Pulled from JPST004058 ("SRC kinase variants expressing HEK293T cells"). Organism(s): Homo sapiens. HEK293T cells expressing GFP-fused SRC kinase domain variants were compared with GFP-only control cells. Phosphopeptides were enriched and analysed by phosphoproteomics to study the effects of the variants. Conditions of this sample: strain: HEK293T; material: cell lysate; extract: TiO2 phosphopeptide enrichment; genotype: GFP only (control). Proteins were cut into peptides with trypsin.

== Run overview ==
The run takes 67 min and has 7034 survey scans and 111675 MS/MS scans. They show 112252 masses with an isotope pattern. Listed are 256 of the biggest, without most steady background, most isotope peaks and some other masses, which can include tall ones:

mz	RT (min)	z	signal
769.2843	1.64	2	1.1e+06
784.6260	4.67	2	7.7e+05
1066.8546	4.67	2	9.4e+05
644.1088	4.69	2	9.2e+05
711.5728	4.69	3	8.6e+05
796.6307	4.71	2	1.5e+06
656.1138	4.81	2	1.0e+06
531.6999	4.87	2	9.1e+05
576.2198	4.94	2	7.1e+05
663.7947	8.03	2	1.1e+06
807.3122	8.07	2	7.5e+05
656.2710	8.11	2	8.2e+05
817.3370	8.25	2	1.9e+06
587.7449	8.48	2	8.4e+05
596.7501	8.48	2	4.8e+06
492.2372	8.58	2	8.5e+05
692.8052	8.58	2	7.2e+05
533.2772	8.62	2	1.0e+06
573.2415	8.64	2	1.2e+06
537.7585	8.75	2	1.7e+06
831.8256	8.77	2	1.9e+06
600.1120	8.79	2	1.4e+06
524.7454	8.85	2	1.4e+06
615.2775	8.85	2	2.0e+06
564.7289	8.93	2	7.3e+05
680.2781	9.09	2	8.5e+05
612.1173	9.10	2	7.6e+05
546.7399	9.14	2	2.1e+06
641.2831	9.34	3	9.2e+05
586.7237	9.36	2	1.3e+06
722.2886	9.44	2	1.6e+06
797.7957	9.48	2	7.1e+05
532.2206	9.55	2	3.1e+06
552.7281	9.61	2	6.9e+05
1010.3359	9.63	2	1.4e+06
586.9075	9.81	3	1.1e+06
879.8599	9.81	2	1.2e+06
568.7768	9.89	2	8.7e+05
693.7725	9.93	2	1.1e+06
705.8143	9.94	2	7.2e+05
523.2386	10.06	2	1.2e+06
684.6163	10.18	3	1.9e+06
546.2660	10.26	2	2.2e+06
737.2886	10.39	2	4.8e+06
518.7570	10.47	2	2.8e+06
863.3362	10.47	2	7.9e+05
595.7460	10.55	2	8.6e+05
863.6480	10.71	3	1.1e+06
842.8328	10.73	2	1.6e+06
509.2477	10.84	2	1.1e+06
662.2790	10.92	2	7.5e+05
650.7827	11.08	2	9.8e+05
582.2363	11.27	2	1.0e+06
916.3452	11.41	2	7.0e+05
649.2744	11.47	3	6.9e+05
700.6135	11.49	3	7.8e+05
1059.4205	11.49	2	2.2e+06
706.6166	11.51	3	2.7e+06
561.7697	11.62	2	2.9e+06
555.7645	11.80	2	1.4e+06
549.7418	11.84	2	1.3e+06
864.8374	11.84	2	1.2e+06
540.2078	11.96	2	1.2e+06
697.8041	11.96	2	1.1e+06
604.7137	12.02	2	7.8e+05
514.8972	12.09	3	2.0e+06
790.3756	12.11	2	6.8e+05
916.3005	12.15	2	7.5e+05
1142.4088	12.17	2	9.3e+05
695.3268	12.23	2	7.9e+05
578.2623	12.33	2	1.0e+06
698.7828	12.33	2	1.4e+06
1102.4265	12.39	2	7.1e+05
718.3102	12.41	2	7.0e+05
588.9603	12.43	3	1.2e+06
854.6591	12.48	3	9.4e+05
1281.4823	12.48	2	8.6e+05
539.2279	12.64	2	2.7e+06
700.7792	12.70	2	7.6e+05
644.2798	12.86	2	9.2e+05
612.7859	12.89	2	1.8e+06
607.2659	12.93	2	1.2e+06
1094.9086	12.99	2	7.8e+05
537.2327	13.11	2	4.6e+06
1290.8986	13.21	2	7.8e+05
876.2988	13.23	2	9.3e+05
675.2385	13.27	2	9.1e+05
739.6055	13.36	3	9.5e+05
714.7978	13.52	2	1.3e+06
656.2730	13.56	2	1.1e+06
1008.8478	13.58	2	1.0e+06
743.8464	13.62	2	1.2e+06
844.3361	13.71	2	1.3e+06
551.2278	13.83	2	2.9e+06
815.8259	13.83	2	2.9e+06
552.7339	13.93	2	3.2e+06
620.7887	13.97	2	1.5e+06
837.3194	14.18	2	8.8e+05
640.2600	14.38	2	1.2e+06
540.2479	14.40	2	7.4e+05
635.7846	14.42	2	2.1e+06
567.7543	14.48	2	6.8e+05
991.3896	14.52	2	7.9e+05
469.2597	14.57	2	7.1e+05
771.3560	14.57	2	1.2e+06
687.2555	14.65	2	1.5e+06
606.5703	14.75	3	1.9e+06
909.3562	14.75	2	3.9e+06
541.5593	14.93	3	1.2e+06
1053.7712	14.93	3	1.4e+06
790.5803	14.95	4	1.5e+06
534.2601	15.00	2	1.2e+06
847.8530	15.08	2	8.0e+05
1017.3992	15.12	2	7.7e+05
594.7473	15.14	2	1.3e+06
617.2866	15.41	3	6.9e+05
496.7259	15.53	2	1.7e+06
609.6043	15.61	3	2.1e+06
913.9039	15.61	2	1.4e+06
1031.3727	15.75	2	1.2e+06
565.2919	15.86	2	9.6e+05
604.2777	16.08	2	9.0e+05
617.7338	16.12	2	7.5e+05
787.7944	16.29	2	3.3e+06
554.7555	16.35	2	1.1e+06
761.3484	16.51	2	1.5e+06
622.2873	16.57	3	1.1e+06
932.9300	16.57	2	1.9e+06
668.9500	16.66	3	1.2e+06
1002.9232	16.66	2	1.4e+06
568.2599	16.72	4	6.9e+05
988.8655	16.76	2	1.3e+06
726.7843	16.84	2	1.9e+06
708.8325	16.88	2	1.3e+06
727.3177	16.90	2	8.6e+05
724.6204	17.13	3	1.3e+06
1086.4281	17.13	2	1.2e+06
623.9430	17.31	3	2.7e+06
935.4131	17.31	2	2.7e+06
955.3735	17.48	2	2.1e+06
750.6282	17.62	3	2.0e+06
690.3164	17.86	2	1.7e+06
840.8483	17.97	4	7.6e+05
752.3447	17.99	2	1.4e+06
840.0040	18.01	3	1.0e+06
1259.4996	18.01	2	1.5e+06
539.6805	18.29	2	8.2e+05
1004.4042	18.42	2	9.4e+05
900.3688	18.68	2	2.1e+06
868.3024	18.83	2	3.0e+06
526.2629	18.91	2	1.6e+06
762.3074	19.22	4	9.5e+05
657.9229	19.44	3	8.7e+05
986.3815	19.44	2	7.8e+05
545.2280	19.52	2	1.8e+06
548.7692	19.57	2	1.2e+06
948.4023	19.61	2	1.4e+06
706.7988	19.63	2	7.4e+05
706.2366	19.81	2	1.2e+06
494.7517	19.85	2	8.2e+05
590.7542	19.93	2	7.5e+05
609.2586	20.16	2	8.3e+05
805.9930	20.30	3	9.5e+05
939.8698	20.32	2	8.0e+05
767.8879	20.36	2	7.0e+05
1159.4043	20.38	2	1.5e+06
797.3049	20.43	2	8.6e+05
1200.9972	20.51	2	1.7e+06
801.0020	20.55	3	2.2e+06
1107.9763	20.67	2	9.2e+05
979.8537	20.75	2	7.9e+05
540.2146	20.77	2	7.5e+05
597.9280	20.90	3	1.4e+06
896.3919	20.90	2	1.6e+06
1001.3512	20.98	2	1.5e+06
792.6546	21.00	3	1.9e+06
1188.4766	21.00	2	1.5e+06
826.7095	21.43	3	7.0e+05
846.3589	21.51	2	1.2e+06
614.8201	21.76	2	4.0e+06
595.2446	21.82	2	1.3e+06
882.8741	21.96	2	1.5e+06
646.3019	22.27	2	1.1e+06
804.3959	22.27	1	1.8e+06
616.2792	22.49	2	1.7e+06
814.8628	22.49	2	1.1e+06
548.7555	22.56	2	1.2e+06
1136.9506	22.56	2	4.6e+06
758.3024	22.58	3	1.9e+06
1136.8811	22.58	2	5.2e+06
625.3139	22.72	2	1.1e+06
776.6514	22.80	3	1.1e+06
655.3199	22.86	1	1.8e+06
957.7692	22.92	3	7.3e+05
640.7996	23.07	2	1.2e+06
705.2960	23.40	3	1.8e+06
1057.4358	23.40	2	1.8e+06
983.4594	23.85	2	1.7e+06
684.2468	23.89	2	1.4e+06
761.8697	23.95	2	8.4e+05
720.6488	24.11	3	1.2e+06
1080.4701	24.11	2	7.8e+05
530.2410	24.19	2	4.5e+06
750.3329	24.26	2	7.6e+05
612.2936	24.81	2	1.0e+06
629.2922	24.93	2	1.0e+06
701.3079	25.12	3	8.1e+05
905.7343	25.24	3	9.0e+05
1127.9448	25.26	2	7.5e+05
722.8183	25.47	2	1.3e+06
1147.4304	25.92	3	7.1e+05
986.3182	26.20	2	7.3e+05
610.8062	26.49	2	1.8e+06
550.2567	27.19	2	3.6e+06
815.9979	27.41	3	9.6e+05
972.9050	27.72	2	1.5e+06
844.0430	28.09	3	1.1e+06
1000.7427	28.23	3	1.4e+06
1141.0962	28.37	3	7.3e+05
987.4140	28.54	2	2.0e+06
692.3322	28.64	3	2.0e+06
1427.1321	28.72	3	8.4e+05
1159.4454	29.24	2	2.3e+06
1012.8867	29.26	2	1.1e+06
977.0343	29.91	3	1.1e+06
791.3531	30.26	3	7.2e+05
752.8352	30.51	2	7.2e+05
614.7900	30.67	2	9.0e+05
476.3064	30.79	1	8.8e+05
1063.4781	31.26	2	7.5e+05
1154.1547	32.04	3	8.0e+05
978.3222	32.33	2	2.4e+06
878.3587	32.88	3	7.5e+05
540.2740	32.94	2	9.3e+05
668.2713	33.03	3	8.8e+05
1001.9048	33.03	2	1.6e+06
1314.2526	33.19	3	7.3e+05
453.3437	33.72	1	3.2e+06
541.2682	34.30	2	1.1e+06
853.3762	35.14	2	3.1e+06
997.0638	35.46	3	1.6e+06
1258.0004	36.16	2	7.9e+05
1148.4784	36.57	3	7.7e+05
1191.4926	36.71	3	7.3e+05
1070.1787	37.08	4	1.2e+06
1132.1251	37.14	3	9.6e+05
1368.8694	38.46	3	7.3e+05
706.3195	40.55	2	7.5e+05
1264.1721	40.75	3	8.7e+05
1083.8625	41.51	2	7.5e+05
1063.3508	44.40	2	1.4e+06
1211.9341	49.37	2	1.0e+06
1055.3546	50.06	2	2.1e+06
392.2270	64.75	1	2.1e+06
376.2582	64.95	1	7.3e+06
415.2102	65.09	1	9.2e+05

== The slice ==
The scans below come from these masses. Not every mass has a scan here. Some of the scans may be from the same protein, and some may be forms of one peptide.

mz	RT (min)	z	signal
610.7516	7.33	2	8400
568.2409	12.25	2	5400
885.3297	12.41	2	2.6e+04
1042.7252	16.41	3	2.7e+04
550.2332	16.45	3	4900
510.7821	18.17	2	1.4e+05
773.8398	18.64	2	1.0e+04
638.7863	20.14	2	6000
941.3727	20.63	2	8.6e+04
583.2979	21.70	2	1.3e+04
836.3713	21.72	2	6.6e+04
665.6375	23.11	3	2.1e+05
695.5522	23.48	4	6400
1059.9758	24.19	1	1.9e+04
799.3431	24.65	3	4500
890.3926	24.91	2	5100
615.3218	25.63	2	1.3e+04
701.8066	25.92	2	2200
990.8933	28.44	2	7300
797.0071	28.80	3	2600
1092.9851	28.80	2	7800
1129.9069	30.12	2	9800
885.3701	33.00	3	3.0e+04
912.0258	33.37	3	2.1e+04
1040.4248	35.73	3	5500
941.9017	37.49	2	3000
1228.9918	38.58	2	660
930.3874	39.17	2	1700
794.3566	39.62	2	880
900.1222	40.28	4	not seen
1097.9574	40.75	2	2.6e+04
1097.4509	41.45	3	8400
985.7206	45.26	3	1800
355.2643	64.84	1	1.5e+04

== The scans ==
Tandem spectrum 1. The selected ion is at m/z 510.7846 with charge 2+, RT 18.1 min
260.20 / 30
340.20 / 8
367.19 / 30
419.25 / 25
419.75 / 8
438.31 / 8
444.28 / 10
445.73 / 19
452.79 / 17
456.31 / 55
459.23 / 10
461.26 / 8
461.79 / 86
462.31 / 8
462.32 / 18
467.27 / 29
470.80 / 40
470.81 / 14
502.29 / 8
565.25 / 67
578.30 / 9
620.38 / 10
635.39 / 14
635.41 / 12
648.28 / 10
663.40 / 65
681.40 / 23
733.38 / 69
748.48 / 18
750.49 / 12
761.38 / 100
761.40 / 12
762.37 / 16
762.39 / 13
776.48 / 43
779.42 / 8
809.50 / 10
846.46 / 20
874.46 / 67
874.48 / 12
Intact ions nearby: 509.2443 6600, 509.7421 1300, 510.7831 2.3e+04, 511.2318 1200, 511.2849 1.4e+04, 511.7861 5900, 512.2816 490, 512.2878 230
Interpreted peaks: 260.20 -> y2, 456.31 -> y4, 779.42 -> y6, 565.25 -> b4, 761.38 -> b6, 874.46 -> b7, 438.31 -> y4-18, 761.40 -> y6-18, 762.39 -> y6-17, 809.50 -> y7-98, 445.73 -> y7-17^2+, 467.27 -> b4-98, 663.40 -> b6-98, 776.48 -> b7-98, 733.38 -> a6, 846.46 -> a7, 461.79 -> precursor-98^2+
Likeliest peptide: LQRS[+79.9663]PVLK (99%)

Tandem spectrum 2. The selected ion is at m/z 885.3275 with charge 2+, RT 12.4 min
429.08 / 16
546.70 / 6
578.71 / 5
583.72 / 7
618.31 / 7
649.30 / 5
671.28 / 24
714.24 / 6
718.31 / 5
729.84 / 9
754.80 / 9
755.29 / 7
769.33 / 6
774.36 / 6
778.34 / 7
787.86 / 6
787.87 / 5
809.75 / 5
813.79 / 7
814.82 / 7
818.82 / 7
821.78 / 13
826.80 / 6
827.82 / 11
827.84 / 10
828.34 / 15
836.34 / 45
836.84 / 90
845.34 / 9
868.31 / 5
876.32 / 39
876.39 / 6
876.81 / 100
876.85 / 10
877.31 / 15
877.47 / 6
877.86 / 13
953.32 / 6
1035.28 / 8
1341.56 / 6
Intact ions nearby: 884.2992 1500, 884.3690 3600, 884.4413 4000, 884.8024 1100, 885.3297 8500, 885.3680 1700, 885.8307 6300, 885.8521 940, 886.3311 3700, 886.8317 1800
Interpreted peaks: 618.31 -> y5, 1341.56 -> y11, 671.28 -> y11^2+, 429.08 -> b3, 953.32 -> b8-98, 836.34 -> precursor-98^2+, 876.32 -> precursor-18^2+, 876.81 -> precursor-17^2+, 836.84 -> precursor-98^2+ isotope
Likeliest peptide: C[+57.0215]TS[+79.9663]PRSS[+79.9663]DTEENVK (30%); C[+57.0215]TS[+79.9663]PRS[+79.9663]SDTEENVK (25%)

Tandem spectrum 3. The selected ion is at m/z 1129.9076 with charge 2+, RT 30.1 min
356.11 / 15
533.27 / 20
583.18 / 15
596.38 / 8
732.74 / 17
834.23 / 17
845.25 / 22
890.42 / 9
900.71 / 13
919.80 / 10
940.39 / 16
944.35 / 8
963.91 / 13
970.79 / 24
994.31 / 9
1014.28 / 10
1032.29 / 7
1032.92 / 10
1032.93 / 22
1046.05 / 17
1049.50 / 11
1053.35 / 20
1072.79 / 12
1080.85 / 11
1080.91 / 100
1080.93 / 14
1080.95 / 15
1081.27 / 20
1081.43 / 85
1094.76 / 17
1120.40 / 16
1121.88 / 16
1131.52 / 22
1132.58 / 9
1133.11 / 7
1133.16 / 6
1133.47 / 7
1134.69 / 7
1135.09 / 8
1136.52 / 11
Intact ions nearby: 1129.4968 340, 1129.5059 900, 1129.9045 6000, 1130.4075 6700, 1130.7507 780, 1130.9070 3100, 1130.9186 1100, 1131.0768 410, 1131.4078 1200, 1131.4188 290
Interpreted peaks: no ion series assigned
Likeliest peptide: not identified

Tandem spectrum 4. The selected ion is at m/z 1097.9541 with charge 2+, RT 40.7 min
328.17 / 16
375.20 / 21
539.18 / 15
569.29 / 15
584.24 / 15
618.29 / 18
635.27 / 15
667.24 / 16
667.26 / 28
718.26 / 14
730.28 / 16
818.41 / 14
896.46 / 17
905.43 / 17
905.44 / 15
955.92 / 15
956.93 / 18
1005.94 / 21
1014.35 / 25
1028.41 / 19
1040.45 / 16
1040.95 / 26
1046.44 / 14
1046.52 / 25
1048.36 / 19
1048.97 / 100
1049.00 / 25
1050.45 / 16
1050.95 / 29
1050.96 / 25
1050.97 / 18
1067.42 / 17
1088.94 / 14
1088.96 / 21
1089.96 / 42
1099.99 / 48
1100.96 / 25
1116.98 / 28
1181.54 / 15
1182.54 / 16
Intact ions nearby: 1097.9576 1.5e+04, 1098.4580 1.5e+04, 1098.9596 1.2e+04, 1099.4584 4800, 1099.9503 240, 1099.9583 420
Interpreted peaks: 375.20 -> y3, 618.29 -> y5, 818.41 -> y7, 905.44 -> y8, 1181.54 -> y10, 539.18 -> b5, 667.24 -> b6, 1014.35 -> b9, 955.92 -> y17-98^2+, 1048.97 -> precursor-98^2+, 1088.94 -> precursor-18^2+, 1182.54 -> y10 isotope
Likeliest peptide: SVAS[+79.9663]NQSEMEFSSLQDMPK (45%); S[+79.9663]VASNQSEMEFSSLQDMPK (30%); SVASNQS[+79.9663]EMEFSSLQDMPK (15%)

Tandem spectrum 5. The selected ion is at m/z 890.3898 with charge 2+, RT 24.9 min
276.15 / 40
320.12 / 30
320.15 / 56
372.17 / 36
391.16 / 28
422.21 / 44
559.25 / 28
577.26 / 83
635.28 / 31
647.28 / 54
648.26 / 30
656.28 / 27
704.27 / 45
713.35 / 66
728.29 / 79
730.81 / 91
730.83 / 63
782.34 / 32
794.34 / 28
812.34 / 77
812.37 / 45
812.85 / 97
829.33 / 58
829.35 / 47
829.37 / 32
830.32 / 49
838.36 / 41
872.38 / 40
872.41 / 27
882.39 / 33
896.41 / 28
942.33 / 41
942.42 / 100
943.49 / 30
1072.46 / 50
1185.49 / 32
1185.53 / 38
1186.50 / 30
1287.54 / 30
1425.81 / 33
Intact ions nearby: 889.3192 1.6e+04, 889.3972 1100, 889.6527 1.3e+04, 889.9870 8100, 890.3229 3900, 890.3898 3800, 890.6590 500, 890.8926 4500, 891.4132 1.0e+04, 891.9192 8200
Interpreted peaks: 728.29 -> y6, 829.33 -> y7, 942.42 -> y8, 1185.49 -> y10, 730.81 -> y13^2+, 812.34 -> y14^2+, 320.15 -> b3, 838.36 -> b8, 635.28 -> y11-17^2+, 577.26 -> b6-18, 812.85 -> y14^2+ isotope
Likeliest peptide: GVYSSTNELTTDST[+79.9663]PK (40%); GVYSSTNELTTDS[+79.9663]TPK (30%); GVYSSTNELTT[+79.9663]DSTPK (15%)

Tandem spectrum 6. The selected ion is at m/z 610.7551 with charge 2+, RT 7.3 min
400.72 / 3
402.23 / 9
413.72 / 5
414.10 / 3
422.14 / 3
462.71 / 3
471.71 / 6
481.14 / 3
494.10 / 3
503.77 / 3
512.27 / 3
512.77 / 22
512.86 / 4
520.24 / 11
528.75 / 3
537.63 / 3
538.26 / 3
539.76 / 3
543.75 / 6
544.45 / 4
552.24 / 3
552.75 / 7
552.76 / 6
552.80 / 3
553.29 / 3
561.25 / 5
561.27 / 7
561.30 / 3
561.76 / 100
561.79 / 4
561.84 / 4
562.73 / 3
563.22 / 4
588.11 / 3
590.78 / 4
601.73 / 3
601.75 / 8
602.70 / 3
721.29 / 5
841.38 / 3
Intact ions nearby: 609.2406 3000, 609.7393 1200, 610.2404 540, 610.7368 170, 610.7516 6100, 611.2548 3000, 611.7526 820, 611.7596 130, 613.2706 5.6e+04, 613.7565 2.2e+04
Interpreted peaks: 402.23 -> y4, 841.38 -> y8, 471.71 -> y9^2+, 520.24 -> y10^2+, 462.71 -> y9-18^2+, 721.29 -> b7-98, 561.76 -> precursor-98^2+, 601.75 -> precursor-18^2+
Likeliest peptide: T[+79.9663]PTSS[+79.9663]GKPSAK (45%); T[+79.9663]PTS[+79.9663]SGKPSAK (40%)

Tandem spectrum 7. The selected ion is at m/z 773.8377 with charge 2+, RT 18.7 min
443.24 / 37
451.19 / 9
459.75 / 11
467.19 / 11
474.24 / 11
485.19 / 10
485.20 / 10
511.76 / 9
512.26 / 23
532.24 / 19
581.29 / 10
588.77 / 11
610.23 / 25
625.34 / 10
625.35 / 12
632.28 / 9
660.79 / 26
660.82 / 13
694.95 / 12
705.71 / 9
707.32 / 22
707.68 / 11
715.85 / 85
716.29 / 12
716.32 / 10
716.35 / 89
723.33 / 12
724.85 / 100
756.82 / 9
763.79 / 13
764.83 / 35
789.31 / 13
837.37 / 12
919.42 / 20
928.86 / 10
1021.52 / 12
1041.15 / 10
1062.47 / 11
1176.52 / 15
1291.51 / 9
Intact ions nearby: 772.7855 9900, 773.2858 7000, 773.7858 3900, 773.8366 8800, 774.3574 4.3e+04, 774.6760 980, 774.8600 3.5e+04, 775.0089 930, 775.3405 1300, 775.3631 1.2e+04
Interpreted peaks: 443.24 -> y5, 610.23 -> y6, 723.33 -> y7, 837.37 -> y8, 1062.47 -> y10, 1176.52 -> y12, 588.77 -> y12^2+, 632.28 -> y13^2+, 660.79 -> y14^2+, 485.20 -> b6, 512.26 -> y6-98, 625.34 -> y7-98, 1021.52 -> y11-98, 467.19 -> b6-18, 919.42 -> b10-18, 724.85 -> precursor-98^2+, 764.83 -> precursor-18^2+
Likeliest peptide: EPGSGGPQNLS[+79.9663]GPGGR (99%)

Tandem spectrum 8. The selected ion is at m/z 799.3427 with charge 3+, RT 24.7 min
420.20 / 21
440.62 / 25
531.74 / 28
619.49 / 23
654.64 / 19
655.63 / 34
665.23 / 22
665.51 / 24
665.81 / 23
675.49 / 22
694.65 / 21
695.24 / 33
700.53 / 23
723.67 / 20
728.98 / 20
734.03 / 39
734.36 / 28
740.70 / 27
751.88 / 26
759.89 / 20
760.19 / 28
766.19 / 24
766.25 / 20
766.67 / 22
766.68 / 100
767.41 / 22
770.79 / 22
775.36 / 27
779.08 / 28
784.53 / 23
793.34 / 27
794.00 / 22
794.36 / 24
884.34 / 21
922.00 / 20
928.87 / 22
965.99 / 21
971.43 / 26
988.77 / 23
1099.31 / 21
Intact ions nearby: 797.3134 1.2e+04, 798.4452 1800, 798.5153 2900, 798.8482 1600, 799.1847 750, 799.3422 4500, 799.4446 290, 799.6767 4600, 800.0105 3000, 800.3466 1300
Interpreted peaks: no ion series assigned
Likeliest peptide: none found

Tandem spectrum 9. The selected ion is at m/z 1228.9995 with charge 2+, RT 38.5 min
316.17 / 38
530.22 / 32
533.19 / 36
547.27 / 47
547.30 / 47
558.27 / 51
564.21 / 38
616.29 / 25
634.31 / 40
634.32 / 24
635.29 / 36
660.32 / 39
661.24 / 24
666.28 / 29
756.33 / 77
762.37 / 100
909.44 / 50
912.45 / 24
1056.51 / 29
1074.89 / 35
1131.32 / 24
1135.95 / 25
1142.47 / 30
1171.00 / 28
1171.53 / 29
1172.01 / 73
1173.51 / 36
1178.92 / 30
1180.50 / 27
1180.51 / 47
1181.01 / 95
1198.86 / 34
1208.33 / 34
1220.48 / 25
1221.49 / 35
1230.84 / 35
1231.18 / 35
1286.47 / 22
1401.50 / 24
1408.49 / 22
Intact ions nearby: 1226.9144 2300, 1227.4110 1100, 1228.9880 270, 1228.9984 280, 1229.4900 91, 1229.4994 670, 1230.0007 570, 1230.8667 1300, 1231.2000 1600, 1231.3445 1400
Interpreted peaks: 547.27 -> y5, 634.31 -> y6, 762.37 -> y7, 909.44 -> y8, 1056.51 -> y9, 1171.53 -> y10, 1135.95 -> y19^2+, 558.27 -> b5, 1286.47 -> b11, 1401.50 -> b12, 616.29 -> y6-18, 756.33 -> b7-98, 1220.48 -> precursor-17^2+
Likeliest peptide: SVELEES[+79.9663]STDEDFFQSSTDPK (40%); SVELEESS[+79.9663]TDEDFFQSSTDPK (20%); SVELEESST[+79.9663]DEDFFQSSTDPK (20%)

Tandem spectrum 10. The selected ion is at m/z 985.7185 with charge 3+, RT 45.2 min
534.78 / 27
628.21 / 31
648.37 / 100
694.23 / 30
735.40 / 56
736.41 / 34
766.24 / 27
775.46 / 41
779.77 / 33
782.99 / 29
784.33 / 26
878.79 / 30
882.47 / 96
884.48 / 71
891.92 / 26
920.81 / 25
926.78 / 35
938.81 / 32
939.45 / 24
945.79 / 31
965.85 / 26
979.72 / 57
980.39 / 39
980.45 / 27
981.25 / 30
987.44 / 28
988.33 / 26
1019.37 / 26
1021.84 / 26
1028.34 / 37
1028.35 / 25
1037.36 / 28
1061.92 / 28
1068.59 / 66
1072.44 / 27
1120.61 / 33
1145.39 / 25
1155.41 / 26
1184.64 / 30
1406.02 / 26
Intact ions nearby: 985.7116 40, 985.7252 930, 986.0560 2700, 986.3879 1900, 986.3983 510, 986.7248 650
Interpreted peaks: 648.37 -> y6, 735.40 -> y7, 882.47 -> y8, 1068.59 -> y10, 534.78 -> y10^2+, 1037.36 -> b18^2+, 891.92 -> y17-98^2+, 694.23 -> b12-98^2+, 938.81 -> b17-98^2+, 1028.34 -> b18-18^2+, 1145.39 -> b20-18^2+, 979.72 -> precursor-18^3+
Likeliest peptide: SEDDS[+79.9663]AKFDS[+79.9663]NEEDSASVFSPSFGLK (25%); S[+79.9663]EDDSAKFDS[+79.9663]NEEDSASVFSPSFGLK (20%); S[+79.9663]EDDS[+79.9663]AKFDSNEEDSASVFSPSFGLK (20%); S[+79.9663]EDDSAKFDSNEEDS[+79.9663]ASVFSPSFGLK (5%)

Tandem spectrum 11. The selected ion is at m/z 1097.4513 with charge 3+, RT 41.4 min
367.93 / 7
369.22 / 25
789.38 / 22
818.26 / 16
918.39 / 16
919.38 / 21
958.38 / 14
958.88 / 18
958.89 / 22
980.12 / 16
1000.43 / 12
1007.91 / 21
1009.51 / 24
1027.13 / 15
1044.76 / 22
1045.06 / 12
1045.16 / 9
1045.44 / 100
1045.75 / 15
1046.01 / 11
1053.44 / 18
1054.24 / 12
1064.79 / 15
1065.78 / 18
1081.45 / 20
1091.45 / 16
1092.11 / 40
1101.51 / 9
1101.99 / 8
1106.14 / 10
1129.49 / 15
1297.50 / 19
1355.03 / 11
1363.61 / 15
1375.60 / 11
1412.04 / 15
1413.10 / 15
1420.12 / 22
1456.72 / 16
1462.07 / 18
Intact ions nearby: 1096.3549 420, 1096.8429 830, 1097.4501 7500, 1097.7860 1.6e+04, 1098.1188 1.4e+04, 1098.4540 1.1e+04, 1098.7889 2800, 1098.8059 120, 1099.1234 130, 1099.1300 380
Interpreted peaks: 958.38 -> y16^2+, 1007.91 -> y17^2+, 1081.45 -> y18^2+, 369.22 -> b4, 1000.43 -> b10, 1129.49 -> b11, 1375.60 -> b13, 1064.79 -> precursor-98^3+, 1091.45 -> precursor-18^3+, 958.89 -> y16^2+ isotope
Likeliest peptide: ASPITNDGEDEFVPS[+79.9663]DGLDKDEYTFS[+79.9663]PGK (30%); ASPITNDGEDEFVPSDGLDKDEY[+79.9663]TFS[+79.9663]PGK (15%); ASPITNDGEDEFVPSDGLDKDEYT[+79.9663]FS[+79.9663]PGK (15%)

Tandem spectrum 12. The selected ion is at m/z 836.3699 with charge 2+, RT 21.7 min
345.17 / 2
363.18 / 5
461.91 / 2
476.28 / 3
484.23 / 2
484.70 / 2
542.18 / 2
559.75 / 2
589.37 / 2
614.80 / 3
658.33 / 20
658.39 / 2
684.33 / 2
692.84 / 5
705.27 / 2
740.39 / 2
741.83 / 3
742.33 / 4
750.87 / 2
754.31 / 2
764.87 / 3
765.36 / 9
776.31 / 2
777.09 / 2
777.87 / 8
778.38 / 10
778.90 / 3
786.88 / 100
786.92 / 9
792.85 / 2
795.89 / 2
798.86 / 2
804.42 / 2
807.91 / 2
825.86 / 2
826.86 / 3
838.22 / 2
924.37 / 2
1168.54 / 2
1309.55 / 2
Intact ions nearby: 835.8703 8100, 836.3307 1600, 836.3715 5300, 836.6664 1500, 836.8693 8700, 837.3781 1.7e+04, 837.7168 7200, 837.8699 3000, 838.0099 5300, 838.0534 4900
Interpreted peaks: 476.28 -> y4, 589.37 -> y5, 742.33 -> y12^2+, 792.85 -> y13^2+, 1309.55 -> b11, 754.31 -> b13-18^2+
Likeliest peptide: STS[+79.9663]PRDDEDIISEK (85%)

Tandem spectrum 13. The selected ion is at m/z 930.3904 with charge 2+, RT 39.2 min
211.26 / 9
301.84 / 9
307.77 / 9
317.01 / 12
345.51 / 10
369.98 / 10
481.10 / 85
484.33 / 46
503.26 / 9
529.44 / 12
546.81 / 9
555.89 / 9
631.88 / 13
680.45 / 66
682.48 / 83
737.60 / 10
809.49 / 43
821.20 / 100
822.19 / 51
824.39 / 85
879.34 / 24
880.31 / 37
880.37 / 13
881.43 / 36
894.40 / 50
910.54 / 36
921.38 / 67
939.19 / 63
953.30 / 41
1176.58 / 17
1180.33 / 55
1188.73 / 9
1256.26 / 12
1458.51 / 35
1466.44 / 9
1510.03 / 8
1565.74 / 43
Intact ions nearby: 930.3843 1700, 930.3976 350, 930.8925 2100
Interpreted peaks: 484.33 -> y4, 680.45 -> y6, 809.49 -> y7, 910.54 -> y8, 821.20 -> b6, 1180.33 -> b9, 481.10 -> b4-98, 953.30 -> b8-98, 921.38 -> precursor-18^2+
Likeliest peptide: S[+79.9663]ES[+79.9663]DLEETEPVVIPR (90%)

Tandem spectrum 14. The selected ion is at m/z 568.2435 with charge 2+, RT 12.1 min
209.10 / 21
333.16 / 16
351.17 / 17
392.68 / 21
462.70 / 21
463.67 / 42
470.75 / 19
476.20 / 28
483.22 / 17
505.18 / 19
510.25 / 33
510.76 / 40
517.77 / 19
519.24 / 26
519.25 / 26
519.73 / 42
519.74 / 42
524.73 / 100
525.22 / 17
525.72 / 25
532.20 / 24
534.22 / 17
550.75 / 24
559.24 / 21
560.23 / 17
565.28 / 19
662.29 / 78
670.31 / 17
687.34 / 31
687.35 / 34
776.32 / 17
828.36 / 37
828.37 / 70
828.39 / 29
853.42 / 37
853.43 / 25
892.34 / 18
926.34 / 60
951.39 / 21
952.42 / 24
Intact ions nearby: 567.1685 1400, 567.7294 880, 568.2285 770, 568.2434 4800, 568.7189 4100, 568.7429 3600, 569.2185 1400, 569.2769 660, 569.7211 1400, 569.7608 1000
Interpreted peaks: 519.25 -> y4, 687.34 -> y6, 951.39 -> y8, 476.20 -> y8^2+, 524.73 -> y9^2+, 670.31 -> y6-17, 853.42 -> y8-98, 351.17 -> b4-98, 559.24 -> precursor-18^2+
Likeliest peptide: SPPS[+79.9663]PATDQR (90%)

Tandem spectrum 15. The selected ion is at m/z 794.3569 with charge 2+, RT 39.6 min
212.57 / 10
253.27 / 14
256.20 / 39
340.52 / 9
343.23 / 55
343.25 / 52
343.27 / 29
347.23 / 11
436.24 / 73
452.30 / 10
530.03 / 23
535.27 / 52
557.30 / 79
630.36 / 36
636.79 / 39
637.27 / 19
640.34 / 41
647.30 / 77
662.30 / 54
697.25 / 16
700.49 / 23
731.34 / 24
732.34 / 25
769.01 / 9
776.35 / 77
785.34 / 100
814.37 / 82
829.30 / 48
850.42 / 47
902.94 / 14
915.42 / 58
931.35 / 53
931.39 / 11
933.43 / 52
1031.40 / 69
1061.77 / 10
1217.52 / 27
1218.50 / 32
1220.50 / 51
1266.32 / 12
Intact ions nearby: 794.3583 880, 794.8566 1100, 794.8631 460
Interpreted peaks: 662.30 -> y6, 829.30 -> y7, 1031.40 -> y9, 557.30 -> b5, 731.34 -> y7-98, 933.43 -> y9-98, 640.34 -> b6-18, 785.34 -> precursor-18^2+
Likeliest peptide: SLGLWTTS[+79.9663]PESSSR (60%)

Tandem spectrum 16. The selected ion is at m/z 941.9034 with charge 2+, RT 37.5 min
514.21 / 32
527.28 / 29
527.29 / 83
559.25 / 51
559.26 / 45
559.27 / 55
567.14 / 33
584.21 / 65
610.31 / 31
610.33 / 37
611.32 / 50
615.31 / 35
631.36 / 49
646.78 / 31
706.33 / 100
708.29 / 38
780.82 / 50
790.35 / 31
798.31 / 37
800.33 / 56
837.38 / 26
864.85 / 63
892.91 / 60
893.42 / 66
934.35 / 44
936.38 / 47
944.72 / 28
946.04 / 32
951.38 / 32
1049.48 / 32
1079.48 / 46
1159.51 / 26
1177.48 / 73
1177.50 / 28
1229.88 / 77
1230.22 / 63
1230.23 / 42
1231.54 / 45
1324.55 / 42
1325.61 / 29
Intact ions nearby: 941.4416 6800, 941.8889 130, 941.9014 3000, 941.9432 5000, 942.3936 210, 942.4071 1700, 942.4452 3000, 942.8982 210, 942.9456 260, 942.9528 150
Interpreted peaks: 527.29 -> y5, 708.29 -> y6, 951.38 -> y8, 1177.48 -> y10, 1324.55 -> y11, 559.25 -> b5, 706.33 -> b6, 610.31 -> y6-98, 934.35 -> y8-17, 1079.48 -> y10-98, 892.91 -> precursor-98^2+
Likeliest peptide: GVELC[+57.0215]FPENET[+79.9663]PPEGK (90%)

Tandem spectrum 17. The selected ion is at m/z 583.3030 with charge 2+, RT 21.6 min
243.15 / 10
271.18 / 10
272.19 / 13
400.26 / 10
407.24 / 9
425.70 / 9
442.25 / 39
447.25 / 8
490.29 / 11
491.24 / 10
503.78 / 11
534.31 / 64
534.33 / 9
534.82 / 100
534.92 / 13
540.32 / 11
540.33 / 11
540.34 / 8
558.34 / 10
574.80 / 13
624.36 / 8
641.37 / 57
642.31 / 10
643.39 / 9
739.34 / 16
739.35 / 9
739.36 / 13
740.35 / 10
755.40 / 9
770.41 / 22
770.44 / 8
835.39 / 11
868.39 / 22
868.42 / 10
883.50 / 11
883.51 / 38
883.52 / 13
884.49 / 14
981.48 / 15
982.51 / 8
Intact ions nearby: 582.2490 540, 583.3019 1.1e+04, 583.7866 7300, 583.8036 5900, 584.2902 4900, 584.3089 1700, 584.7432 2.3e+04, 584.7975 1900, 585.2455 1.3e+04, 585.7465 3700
Interpreted peaks: 400.26 -> y3, 739.35 -> y6, 868.39 -> y7, 981.48 -> y8, 491.24 -> y8^2+, 540.33 -> y5-98, 641.37 -> y6-98, 770.41 -> y7-98, 425.70 -> y7-18^2+, 883.50 -> y8-98, 442.25 -> y8-98^2+, 534.31 -> precursor-98^2+
Likeliest peptide: ALLETAS[+79.9663]PRK (70%); ALLET[+79.9663]ASPRK (30%)

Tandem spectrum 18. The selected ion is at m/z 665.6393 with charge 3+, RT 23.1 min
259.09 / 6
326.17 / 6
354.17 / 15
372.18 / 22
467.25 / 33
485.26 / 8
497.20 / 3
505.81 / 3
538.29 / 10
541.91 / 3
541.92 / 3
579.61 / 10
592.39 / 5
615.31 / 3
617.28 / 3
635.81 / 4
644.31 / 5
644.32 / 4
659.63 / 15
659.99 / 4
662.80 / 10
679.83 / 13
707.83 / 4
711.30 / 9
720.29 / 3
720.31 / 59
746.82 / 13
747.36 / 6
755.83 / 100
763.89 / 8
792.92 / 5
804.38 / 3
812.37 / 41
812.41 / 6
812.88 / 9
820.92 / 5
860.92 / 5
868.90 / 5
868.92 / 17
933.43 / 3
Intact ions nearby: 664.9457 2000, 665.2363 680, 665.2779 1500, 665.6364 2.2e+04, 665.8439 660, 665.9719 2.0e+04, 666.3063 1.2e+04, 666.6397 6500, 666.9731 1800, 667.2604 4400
Interpreted peaks: 662.80 -> y10^2+, 755.83 -> y12^2+, 812.37 -> y13^2+, 541.92 -> y13^3+, 372.18 -> b3, 485.26 -> b4, 746.82 -> y12-18^2+, 354.17 -> b3-18, 467.25 -> b4-18, 659.63 -> precursor-18^3+
Likeliest peptide: IEELEGQLDQLT[+79.9663]QENR (35%); EEINMEQNHSETMFKK (15%)

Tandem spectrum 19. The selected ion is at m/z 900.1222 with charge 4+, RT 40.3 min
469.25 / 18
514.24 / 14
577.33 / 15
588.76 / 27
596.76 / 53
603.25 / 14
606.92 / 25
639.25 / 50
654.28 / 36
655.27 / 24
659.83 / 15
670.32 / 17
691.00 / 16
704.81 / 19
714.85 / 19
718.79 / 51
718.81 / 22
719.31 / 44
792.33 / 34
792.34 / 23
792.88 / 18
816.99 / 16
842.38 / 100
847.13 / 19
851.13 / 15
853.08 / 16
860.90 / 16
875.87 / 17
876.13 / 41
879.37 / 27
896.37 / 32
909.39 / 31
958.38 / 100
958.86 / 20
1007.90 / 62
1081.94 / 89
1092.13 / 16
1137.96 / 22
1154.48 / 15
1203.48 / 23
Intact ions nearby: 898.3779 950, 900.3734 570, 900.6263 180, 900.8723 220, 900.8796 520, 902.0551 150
Interpreted peaks: 879.37 -> y7, 958.38 -> y16^2+, 639.25 -> y16^3+, 1007.90 -> y17^2+, 1203.48 -> y20^2+, 596.76 -> b11^2+, 654.28 -> b12^2+, 718.79 -> b13^2+, 792.33 -> b14^2+, 909.39 -> y16-98^2+, 1154.48 -> y20-98^2+, 792.88 -> b15-98^2+
Likeliest peptide: VKAS[+79.9663]PITNDGEDEFVPS[+79.9663]DGLDKDEYTFS[+79.9663]PGK (35%); VKAS[+79.9663]PITNDGEDEFVPSDGLDKDEYT[+79.9663]FS[+79.9663]PGK (5%); VKAS[+79.9663]PITNDGEDEFVPSDGLDKDEY[+79.9663]TFS[+79.9663]PGK (5%); VKASPIT[+79.9663]NDGEDEFVPS[+79.9663]DGLDKDEYTFS[+79.9663]PGK (5%)

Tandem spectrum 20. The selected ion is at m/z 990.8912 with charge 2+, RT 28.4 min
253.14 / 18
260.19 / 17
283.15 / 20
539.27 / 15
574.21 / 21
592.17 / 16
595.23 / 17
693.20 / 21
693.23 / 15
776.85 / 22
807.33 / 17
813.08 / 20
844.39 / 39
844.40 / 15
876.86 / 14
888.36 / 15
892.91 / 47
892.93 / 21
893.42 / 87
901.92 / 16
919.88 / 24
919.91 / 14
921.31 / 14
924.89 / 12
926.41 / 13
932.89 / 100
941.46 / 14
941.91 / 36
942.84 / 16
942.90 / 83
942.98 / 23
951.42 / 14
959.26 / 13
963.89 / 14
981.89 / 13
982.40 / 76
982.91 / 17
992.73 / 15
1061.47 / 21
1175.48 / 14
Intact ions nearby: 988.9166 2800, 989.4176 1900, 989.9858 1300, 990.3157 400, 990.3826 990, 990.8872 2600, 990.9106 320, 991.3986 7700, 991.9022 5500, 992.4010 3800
Interpreted peaks: 844.39 -> y7, 1175.48 -> y10, 693.20 -> b5, 921.31 -> b7, 595.23 -> b5-98, 941.91 -> precursor-98^2+, 981.89 -> precursor-18^2+, 982.40 -> precursor-17^2+
Likeliest peptide: RTS[+79.9663]S[+79.9663]TLDSEGTFNSYR (20%); RTS[+79.9663]ST[+79.9663]LDSEGTFNSYR (15%); RTSS[+79.9663]T[+79.9663]LDSEGTFNSYR (15%); RT[+79.9663]S[+79.9663]STLDSEGTFNSYR (15%)

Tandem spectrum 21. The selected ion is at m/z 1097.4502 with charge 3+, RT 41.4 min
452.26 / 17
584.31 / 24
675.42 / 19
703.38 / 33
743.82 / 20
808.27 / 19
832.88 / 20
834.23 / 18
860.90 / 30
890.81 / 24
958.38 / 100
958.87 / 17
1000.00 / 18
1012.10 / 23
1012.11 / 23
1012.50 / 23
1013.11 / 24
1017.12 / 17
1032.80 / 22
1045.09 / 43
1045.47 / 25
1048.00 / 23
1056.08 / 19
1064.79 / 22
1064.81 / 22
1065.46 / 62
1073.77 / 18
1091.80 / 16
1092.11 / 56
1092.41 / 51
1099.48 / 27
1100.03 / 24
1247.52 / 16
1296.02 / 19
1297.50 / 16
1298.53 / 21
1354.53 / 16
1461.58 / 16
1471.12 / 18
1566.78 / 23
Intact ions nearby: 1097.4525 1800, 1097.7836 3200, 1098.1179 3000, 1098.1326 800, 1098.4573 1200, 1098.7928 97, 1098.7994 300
Interpreted peaks: 958.38 -> y16^2+, 1461.58 -> y25^2+, 1073.77 -> y28^3+, 584.31 -> b6, 1247.52 -> y22-98^2+, 452.26 -> b5-18, 1064.79 -> precursor-98^3+
Likeliest peptide: ASPITNDGEDEFVPS[+79.9663]DGLDKDEYTFS[+79.9663]PGK (35%); ASPITNDGEDEFVPSDGLDKDEYT[+79.9663]FS[+79.9663]PGK (10%); ASPITNDGEDEFVPSDGLDKDEY[+79.9663]TFS[+79.9663]PGK (10%)

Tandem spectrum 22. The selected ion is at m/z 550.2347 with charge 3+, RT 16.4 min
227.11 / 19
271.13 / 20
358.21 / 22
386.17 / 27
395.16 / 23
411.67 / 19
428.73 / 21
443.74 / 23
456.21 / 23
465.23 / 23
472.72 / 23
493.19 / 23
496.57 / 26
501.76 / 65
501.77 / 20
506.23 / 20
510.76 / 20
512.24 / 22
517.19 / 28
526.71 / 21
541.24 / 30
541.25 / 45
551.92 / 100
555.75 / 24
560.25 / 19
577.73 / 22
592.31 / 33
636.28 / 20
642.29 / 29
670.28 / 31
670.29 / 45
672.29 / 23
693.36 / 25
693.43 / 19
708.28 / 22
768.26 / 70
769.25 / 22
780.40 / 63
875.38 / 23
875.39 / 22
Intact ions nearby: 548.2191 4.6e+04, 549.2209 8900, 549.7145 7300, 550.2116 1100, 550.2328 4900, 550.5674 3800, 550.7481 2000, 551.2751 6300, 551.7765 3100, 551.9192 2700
Interpreted peaks: 592.31 -> y5, 693.36 -> y6, 780.40 -> y7, 768.26 -> b6, 541.24 -> b5-98, 670.28 -> b6-98, 386.17 -> b7-98^2+
Likeliest peptide: RDAS[+79.9663]EETSTSVMQK (90%)

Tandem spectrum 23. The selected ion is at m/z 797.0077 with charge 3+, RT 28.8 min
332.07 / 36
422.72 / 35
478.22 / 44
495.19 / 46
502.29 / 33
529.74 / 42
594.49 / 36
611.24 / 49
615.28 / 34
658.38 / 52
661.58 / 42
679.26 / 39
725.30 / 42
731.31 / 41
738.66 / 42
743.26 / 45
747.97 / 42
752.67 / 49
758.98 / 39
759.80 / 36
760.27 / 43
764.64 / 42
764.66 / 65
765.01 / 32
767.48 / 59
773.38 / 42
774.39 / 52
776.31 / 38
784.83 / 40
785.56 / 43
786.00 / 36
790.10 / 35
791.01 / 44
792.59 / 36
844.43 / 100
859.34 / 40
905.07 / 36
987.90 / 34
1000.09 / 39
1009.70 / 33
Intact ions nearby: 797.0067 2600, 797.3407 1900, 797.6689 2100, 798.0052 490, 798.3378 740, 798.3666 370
Interpreted peaks: 773.38 -> y8, 844.43 -> y9, 422.72 -> y9^2+, 859.34 -> b15^2+, 784.83 -> y15-18^2+, 529.74 -> b10-98^2+, 791.01 -> precursor-18^3+
Likeliest peptide: KMEEEGVS[+79.9663]VSEMEATGAQGPSR (40%); KMEEEGVSVS[+79.9663]EMEATGAQGPSR (20%)

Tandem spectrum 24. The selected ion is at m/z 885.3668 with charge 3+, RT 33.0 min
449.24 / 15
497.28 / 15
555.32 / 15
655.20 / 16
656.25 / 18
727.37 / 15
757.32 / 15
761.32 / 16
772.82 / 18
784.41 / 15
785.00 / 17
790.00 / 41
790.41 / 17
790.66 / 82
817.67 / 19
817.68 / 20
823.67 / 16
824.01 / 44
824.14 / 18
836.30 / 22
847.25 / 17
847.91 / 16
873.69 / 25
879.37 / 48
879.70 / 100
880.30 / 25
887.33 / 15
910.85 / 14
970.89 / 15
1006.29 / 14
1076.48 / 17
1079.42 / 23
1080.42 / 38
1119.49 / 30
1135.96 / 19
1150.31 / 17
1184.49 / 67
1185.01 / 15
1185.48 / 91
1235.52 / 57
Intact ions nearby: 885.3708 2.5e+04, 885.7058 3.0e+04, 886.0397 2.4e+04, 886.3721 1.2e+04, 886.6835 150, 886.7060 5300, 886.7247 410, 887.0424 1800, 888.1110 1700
Interpreted peaks: 656.25 -> y11^2+, 1079.42 -> y19^2+, 1135.96 -> y20^2+, 1184.49 -> y21^2+, 790.00 -> y21^3+, 823.67 -> y22^3+, 497.28 -> b5, 727.37 -> b7, 761.32 -> y13-18^2+, 879.37 -> precursor-18^3+, 879.70 -> precursor-17^3+, 824.01 -> y22^3+ isotope
Likeliest peptide: GQTPLTEGSEDLDGHS[+79.9663]DPEESFAR (35%); GQTPLTEGSEDLDGHSDPEES[+79.9663]FAR (25%)

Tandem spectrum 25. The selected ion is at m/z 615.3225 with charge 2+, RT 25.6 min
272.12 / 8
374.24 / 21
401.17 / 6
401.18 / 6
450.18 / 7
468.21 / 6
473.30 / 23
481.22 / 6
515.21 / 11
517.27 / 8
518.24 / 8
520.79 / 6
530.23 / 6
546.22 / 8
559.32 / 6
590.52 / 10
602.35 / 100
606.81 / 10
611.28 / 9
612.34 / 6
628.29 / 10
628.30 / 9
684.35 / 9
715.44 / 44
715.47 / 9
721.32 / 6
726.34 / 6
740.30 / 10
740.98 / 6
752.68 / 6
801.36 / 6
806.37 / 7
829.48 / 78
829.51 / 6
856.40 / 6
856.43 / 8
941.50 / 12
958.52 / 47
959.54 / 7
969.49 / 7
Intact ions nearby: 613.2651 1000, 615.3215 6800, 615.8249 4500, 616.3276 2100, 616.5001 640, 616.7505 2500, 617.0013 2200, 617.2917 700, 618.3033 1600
Interpreted peaks: 374.24 -> y3, 473.30 -> y4, 602.35 -> y5, 715.44 -> y6, 829.48 -> y7, 958.52 -> y8, 401.17 -> b4, 515.21 -> b5, 628.30 -> b6, 856.40 -> b8, 941.50 -> y8-17, 611.28 -> b6-17, 740.30 -> b7-17, 606.81 -> precursor-17^2+
Likeliest peptide: GDVENIEVVQK (99%)

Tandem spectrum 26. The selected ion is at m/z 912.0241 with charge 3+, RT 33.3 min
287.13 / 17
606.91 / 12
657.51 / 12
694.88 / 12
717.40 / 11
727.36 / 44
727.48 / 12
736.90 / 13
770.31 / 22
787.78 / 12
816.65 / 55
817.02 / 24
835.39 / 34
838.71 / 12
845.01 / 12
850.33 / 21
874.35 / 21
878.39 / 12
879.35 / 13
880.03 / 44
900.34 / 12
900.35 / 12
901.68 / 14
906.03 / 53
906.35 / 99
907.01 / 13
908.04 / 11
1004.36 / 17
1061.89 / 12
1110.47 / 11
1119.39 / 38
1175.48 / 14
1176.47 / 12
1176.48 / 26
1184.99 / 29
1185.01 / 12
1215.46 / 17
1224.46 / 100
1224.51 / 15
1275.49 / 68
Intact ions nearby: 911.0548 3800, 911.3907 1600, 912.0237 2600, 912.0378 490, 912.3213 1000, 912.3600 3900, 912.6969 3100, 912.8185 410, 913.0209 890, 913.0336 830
Interpreted peaks: 835.39 -> y7, 770.31 -> y13^2+, 1004.36 -> y17^2+, 1119.39 -> y19^2+, 1224.46 -> y21^2+, 816.65 -> y21^3+, 850.33 -> y22^3+, 287.13 -> b3, 727.36 -> b7, 1175.48 -> y21-98^2+, 1215.46 -> y21-18^2+, 879.35 -> precursor-98^3+, 906.03 -> precursor-18^3+, 906.35 -> precursor-17^3+
Likeliest peptide: GQTPLTEGS[+79.9663]EDLDGHS[+79.9663]DPEESFAR (55%)

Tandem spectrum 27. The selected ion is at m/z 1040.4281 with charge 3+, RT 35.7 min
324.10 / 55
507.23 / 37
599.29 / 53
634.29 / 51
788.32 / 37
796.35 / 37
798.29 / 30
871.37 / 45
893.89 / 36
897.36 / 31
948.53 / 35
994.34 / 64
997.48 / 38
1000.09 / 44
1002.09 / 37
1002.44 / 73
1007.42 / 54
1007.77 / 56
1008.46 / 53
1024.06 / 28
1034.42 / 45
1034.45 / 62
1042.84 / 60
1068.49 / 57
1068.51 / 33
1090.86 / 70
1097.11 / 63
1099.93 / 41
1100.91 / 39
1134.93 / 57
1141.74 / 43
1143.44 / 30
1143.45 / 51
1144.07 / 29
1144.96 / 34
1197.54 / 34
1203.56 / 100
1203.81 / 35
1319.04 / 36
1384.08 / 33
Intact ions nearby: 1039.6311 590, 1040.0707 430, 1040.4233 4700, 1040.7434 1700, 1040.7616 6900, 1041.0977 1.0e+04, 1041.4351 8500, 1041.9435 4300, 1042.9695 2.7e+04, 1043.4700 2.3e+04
Interpreted peaks: 634.29 -> y5, 1068.51 -> y9, 1197.54 -> y10, 893.89 -> y15^2+, 788.32 -> b13^2+, 1099.93 -> b18^2+, 1143.44 -> b19^2+, 1134.93 -> b19-17^2+, 1007.77 -> precursor-98^3+, 1034.42 -> precursor-18^3+
Likeliest peptide: LEDS[+79.9663]EVRSVAS[+79.9663]NQSEMEFSSLQDM[+15.9949]PK (25%); LEDSEVRS[+79.9663]VAS[+79.9663]NQSEMEFSSLQDM[+15.9949]PK (20%); LEDS[+79.9663]EVRSVASNQS[+79.9663]EMEFSSLQDM[+15.9949]PK (15%); LEDSEVRS[+79.9663]VASNQS[+79.9663]EMEFSSLQDM[+15.9949]PK (10%)

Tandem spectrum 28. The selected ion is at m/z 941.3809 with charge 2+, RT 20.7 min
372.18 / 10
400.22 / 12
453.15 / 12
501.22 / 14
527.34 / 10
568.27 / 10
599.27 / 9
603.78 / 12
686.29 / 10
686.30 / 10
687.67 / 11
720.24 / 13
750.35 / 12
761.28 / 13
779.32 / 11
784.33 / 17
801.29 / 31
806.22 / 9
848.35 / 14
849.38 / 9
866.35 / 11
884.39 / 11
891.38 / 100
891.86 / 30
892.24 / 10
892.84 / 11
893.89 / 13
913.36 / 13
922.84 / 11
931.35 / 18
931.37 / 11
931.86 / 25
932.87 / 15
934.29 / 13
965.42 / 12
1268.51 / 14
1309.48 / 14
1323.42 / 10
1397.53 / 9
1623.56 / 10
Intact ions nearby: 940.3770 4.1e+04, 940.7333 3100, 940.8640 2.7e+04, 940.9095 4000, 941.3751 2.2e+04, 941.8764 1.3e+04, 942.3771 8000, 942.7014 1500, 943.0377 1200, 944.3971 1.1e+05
Interpreted peaks: 400.22 -> y4, 779.32 -> y7, 866.35 -> y8, 848.35 -> y17^2+, 932.87 -> precursor-17^2+
Likeliest peptide: GEELGGAEGDTSS[+79.9663]PDPAGR (50%); GEELGGAEGDTS[+79.9663]SPDPAGR (5%)

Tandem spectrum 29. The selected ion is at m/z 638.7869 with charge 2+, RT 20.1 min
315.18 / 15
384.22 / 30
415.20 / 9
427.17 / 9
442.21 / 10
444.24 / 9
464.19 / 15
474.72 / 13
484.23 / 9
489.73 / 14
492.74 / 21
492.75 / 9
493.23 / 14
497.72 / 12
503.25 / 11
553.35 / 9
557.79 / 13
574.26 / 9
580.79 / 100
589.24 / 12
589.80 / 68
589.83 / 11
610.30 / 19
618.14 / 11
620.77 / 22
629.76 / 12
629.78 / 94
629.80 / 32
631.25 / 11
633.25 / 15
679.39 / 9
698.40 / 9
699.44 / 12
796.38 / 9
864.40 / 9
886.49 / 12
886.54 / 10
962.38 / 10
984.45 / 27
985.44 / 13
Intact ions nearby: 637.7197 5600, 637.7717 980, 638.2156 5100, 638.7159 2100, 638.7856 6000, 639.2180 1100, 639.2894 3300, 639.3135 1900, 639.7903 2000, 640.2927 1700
Interpreted peaks: 610.30 -> y5, 796.38 -> y6, 442.21 -> y7^2+, 984.45 -> y8, 492.74 -> y8^2+, 574.26 -> y9^2+, 962.38 -> b7, 384.22 -> y4-98, 464.19 -> y4-18, 698.40 -> y6-98, 886.49 -> y8-98, 864.40 -> b7-98, 589.80 -> precursor-98^2+, 629.78 -> precursor-18^2+, 315.18 -> int(WK)
Likeliest peptide: EYTSWKS[+79.9663]PAK (99%)

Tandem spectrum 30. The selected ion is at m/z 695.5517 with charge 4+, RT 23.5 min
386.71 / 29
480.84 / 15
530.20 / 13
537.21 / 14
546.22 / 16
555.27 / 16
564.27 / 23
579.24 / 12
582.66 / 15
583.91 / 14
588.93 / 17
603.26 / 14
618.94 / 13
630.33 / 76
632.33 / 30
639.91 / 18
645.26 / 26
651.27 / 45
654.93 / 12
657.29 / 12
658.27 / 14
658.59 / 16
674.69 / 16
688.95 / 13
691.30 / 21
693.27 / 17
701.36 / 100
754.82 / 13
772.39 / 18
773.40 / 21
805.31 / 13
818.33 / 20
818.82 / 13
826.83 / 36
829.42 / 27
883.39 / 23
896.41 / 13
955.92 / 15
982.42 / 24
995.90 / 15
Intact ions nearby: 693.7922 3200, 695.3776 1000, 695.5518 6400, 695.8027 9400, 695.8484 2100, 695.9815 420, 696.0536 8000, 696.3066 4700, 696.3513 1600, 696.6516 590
Interpreted peaks: 630.33 -> y7, 701.36 -> y8, 772.39 -> y9, 386.71 -> y9^2+, 829.42 -> y10, 564.27 -> y13^2+, 826.83 -> b14^2+, 583.91 -> b15^3+, 555.27 -> y13-18^2+, 883.39 -> b16-98^2+, 995.90 -> b18-17^2+, 691.30 -> precursor-17^4+
Likeliest peptide: S[+79.9663]RS[+79.9663]HTSEGAHLDITPNSGAAGNSAGPK (15%); S[+79.9663]RSHTSEGAHLDIT[+79.9663]PNSGAAGNSAGPK (15%); S[+79.9663]RSHTS[+79.9663]EGAHLDITPNSGAAGNSAGPK (15%); SRS[+79.9663]HTSEGAHLDIT[+79.9663]PNSGAAGNSAGPK (10%)

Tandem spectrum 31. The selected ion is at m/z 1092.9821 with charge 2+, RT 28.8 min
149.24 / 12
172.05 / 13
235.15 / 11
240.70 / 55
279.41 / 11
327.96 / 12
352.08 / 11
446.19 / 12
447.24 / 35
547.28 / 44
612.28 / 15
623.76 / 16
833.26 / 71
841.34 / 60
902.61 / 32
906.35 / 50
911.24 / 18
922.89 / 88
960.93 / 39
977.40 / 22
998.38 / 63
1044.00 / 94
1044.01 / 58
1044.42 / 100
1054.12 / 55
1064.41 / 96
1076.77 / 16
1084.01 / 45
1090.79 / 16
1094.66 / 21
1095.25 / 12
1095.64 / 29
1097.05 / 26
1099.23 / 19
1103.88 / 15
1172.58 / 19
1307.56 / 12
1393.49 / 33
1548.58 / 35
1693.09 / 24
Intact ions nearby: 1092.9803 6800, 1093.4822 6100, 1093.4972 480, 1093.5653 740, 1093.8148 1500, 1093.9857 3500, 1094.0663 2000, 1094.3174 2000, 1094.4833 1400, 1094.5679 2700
Interpreted peaks: no ion series assigned
Likeliest peptide: no confident match

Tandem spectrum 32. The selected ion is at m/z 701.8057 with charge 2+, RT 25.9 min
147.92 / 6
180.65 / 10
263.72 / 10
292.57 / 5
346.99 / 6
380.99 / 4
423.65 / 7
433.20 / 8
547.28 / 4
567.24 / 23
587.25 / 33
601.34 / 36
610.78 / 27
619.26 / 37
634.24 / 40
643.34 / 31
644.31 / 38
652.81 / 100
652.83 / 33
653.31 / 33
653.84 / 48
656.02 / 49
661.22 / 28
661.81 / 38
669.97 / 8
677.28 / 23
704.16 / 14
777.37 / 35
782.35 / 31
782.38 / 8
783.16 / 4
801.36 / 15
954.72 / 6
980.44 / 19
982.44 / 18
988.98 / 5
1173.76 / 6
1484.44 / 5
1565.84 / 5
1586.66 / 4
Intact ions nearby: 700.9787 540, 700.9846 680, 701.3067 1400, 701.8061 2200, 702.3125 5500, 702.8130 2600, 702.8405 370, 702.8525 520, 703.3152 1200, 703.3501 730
Interpreted peaks: no ion series assigned
Likeliest peptide: no reliable match

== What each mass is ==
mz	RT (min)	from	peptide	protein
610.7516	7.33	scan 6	T[+79.9663]PTSS[+79.9663]GKPSAK (site uncertain)	TOP2B
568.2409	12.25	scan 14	SPPS[+79.9663]PATDQR	CARMIL2
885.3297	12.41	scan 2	C[+57.0215]TS[+79.9663]PRSS[+79.9663]DTEENVK (only a guess)	MYC, if the peptide is right
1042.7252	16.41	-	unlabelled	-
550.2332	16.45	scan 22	RDAS[+79.9663]EETSTSVMQK	SMG9
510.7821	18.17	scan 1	LQRS[+79.9663]PVLK	CARMIL2
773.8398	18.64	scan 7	EPGSGGPQNLS[+79.9663]GPGGR	SMG9
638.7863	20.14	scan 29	EYTSWKS[+79.9663]PAK	DTNA
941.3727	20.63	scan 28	GEELGGAEGDTSS[+79.9663]PDPAGR (uncertain)	CARMIL2, if the peptide is right
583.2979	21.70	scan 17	ALLETAS[+79.9663]PRK (site uncertain)	CENPT
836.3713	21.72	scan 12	STS[+79.9663]PRDDEDIISEK	N4BP2
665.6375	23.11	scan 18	IEELEGQLDQLT[+79.9663]QENR (only a guess)	IQSEC2, if the peptide is right
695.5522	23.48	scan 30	S[+79.9663]RS[+79.9663]HTSEGAHLDITPNSGAAGNSAGPK (only a guess)	NDRG1, if the peptide is right
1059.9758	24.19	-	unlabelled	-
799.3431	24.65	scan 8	unlabelled	-
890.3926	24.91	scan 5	GVYSSTNELTTDST[+79.9663]PK (site uncertain)	N4BP1
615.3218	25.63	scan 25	GDVENIEVVQK	LRPPRC
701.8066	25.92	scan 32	unlabelled	-
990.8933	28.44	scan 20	RTS[+79.9663]S[+79.9663]TLDSEGTFNSYR (only a guess)	TBC1D5, if the peptide is right
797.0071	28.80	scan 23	KMEEEGVS[+79.9663]VSEMEATGAQGPSR (only a guess)	CENPT, if the peptide is right
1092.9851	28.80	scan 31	unlabelled	-
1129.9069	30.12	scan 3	unlabelled	-
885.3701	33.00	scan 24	GQTPLTEGSEDLDGHS[+79.9663]DPEESFAR (only a guess)	RETREG3, if the peptide is right
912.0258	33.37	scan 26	GQTPLTEGS[+79.9663]EDLDGHS[+79.9663]DPEESFAR (uncertain)	RETREG3, if the peptide is right
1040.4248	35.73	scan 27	LEDS[+79.9663]EVRSVAS[+79.9663]NQSEMEFSSLQDM[+15.9949]PK (only a guess)	CCAR2, if the peptide is right
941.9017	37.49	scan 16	GVELC[+57.0215]FPENET[+79.9663]PPEGK	ATR
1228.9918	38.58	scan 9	SVELEES[+79.9663]STDEDFFQSSTDPK (site uncertain)	LMTK2
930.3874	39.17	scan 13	S[+79.9663]ES[+79.9663]DLEETEPVVIPR	TOP2B
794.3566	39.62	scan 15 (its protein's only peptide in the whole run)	SLGLWTTS[+79.9663]PESSSR (uncertain)	ARHGAP42, if the peptide is right (rests on one peptide)
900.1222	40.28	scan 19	VKAS[+79.9663]PITNDGEDEFVPS[+79.9663]DGLDKDEYTFS[+79.9663]PGK (only a guess)	TOP2B, if the peptide is right
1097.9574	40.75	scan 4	SVAS[+79.9663]NQSEMEFSSLQDMPK (site uncertain)	CCAR2
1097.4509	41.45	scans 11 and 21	ASPITNDGEDEFVPS[+79.9663]DGLDKDEYTFS[+79.9663]PGK (only a guess)	TOP2B, if the peptide is right
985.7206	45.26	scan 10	SEDDS[+79.9663]AKFDS[+79.9663]NEEDSASVFSPSFGLK (only a guess)	TOP2B, if the peptide is right
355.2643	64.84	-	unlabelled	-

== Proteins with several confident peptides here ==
- Scans 1 and 14: 2 peptides of Capping protein, Arp2/3 and myosin-I linker protein 2 (CARMIL2, Q6F5E8). These scans cover residues 1378-1385 and 1420-1429 of its 1435 residues. Scan 28 may belong here too.
- Scans 6 and 13: 2 peptides of DNA topoisomerase 2-beta (TOP2B, Q02880). These scans cover residues 1317-1327 and 1342-1356 of its 1626 residues. Scans 10, 11, 19 and 21 may belong here too.
- Scans 7 and 22: 2 peptides of Nonsense-mediated mRNA decay factor SMG9 (SMG9, Q9H0W8). These scans cover residues 22-37 and 50-63 of its 520 residues.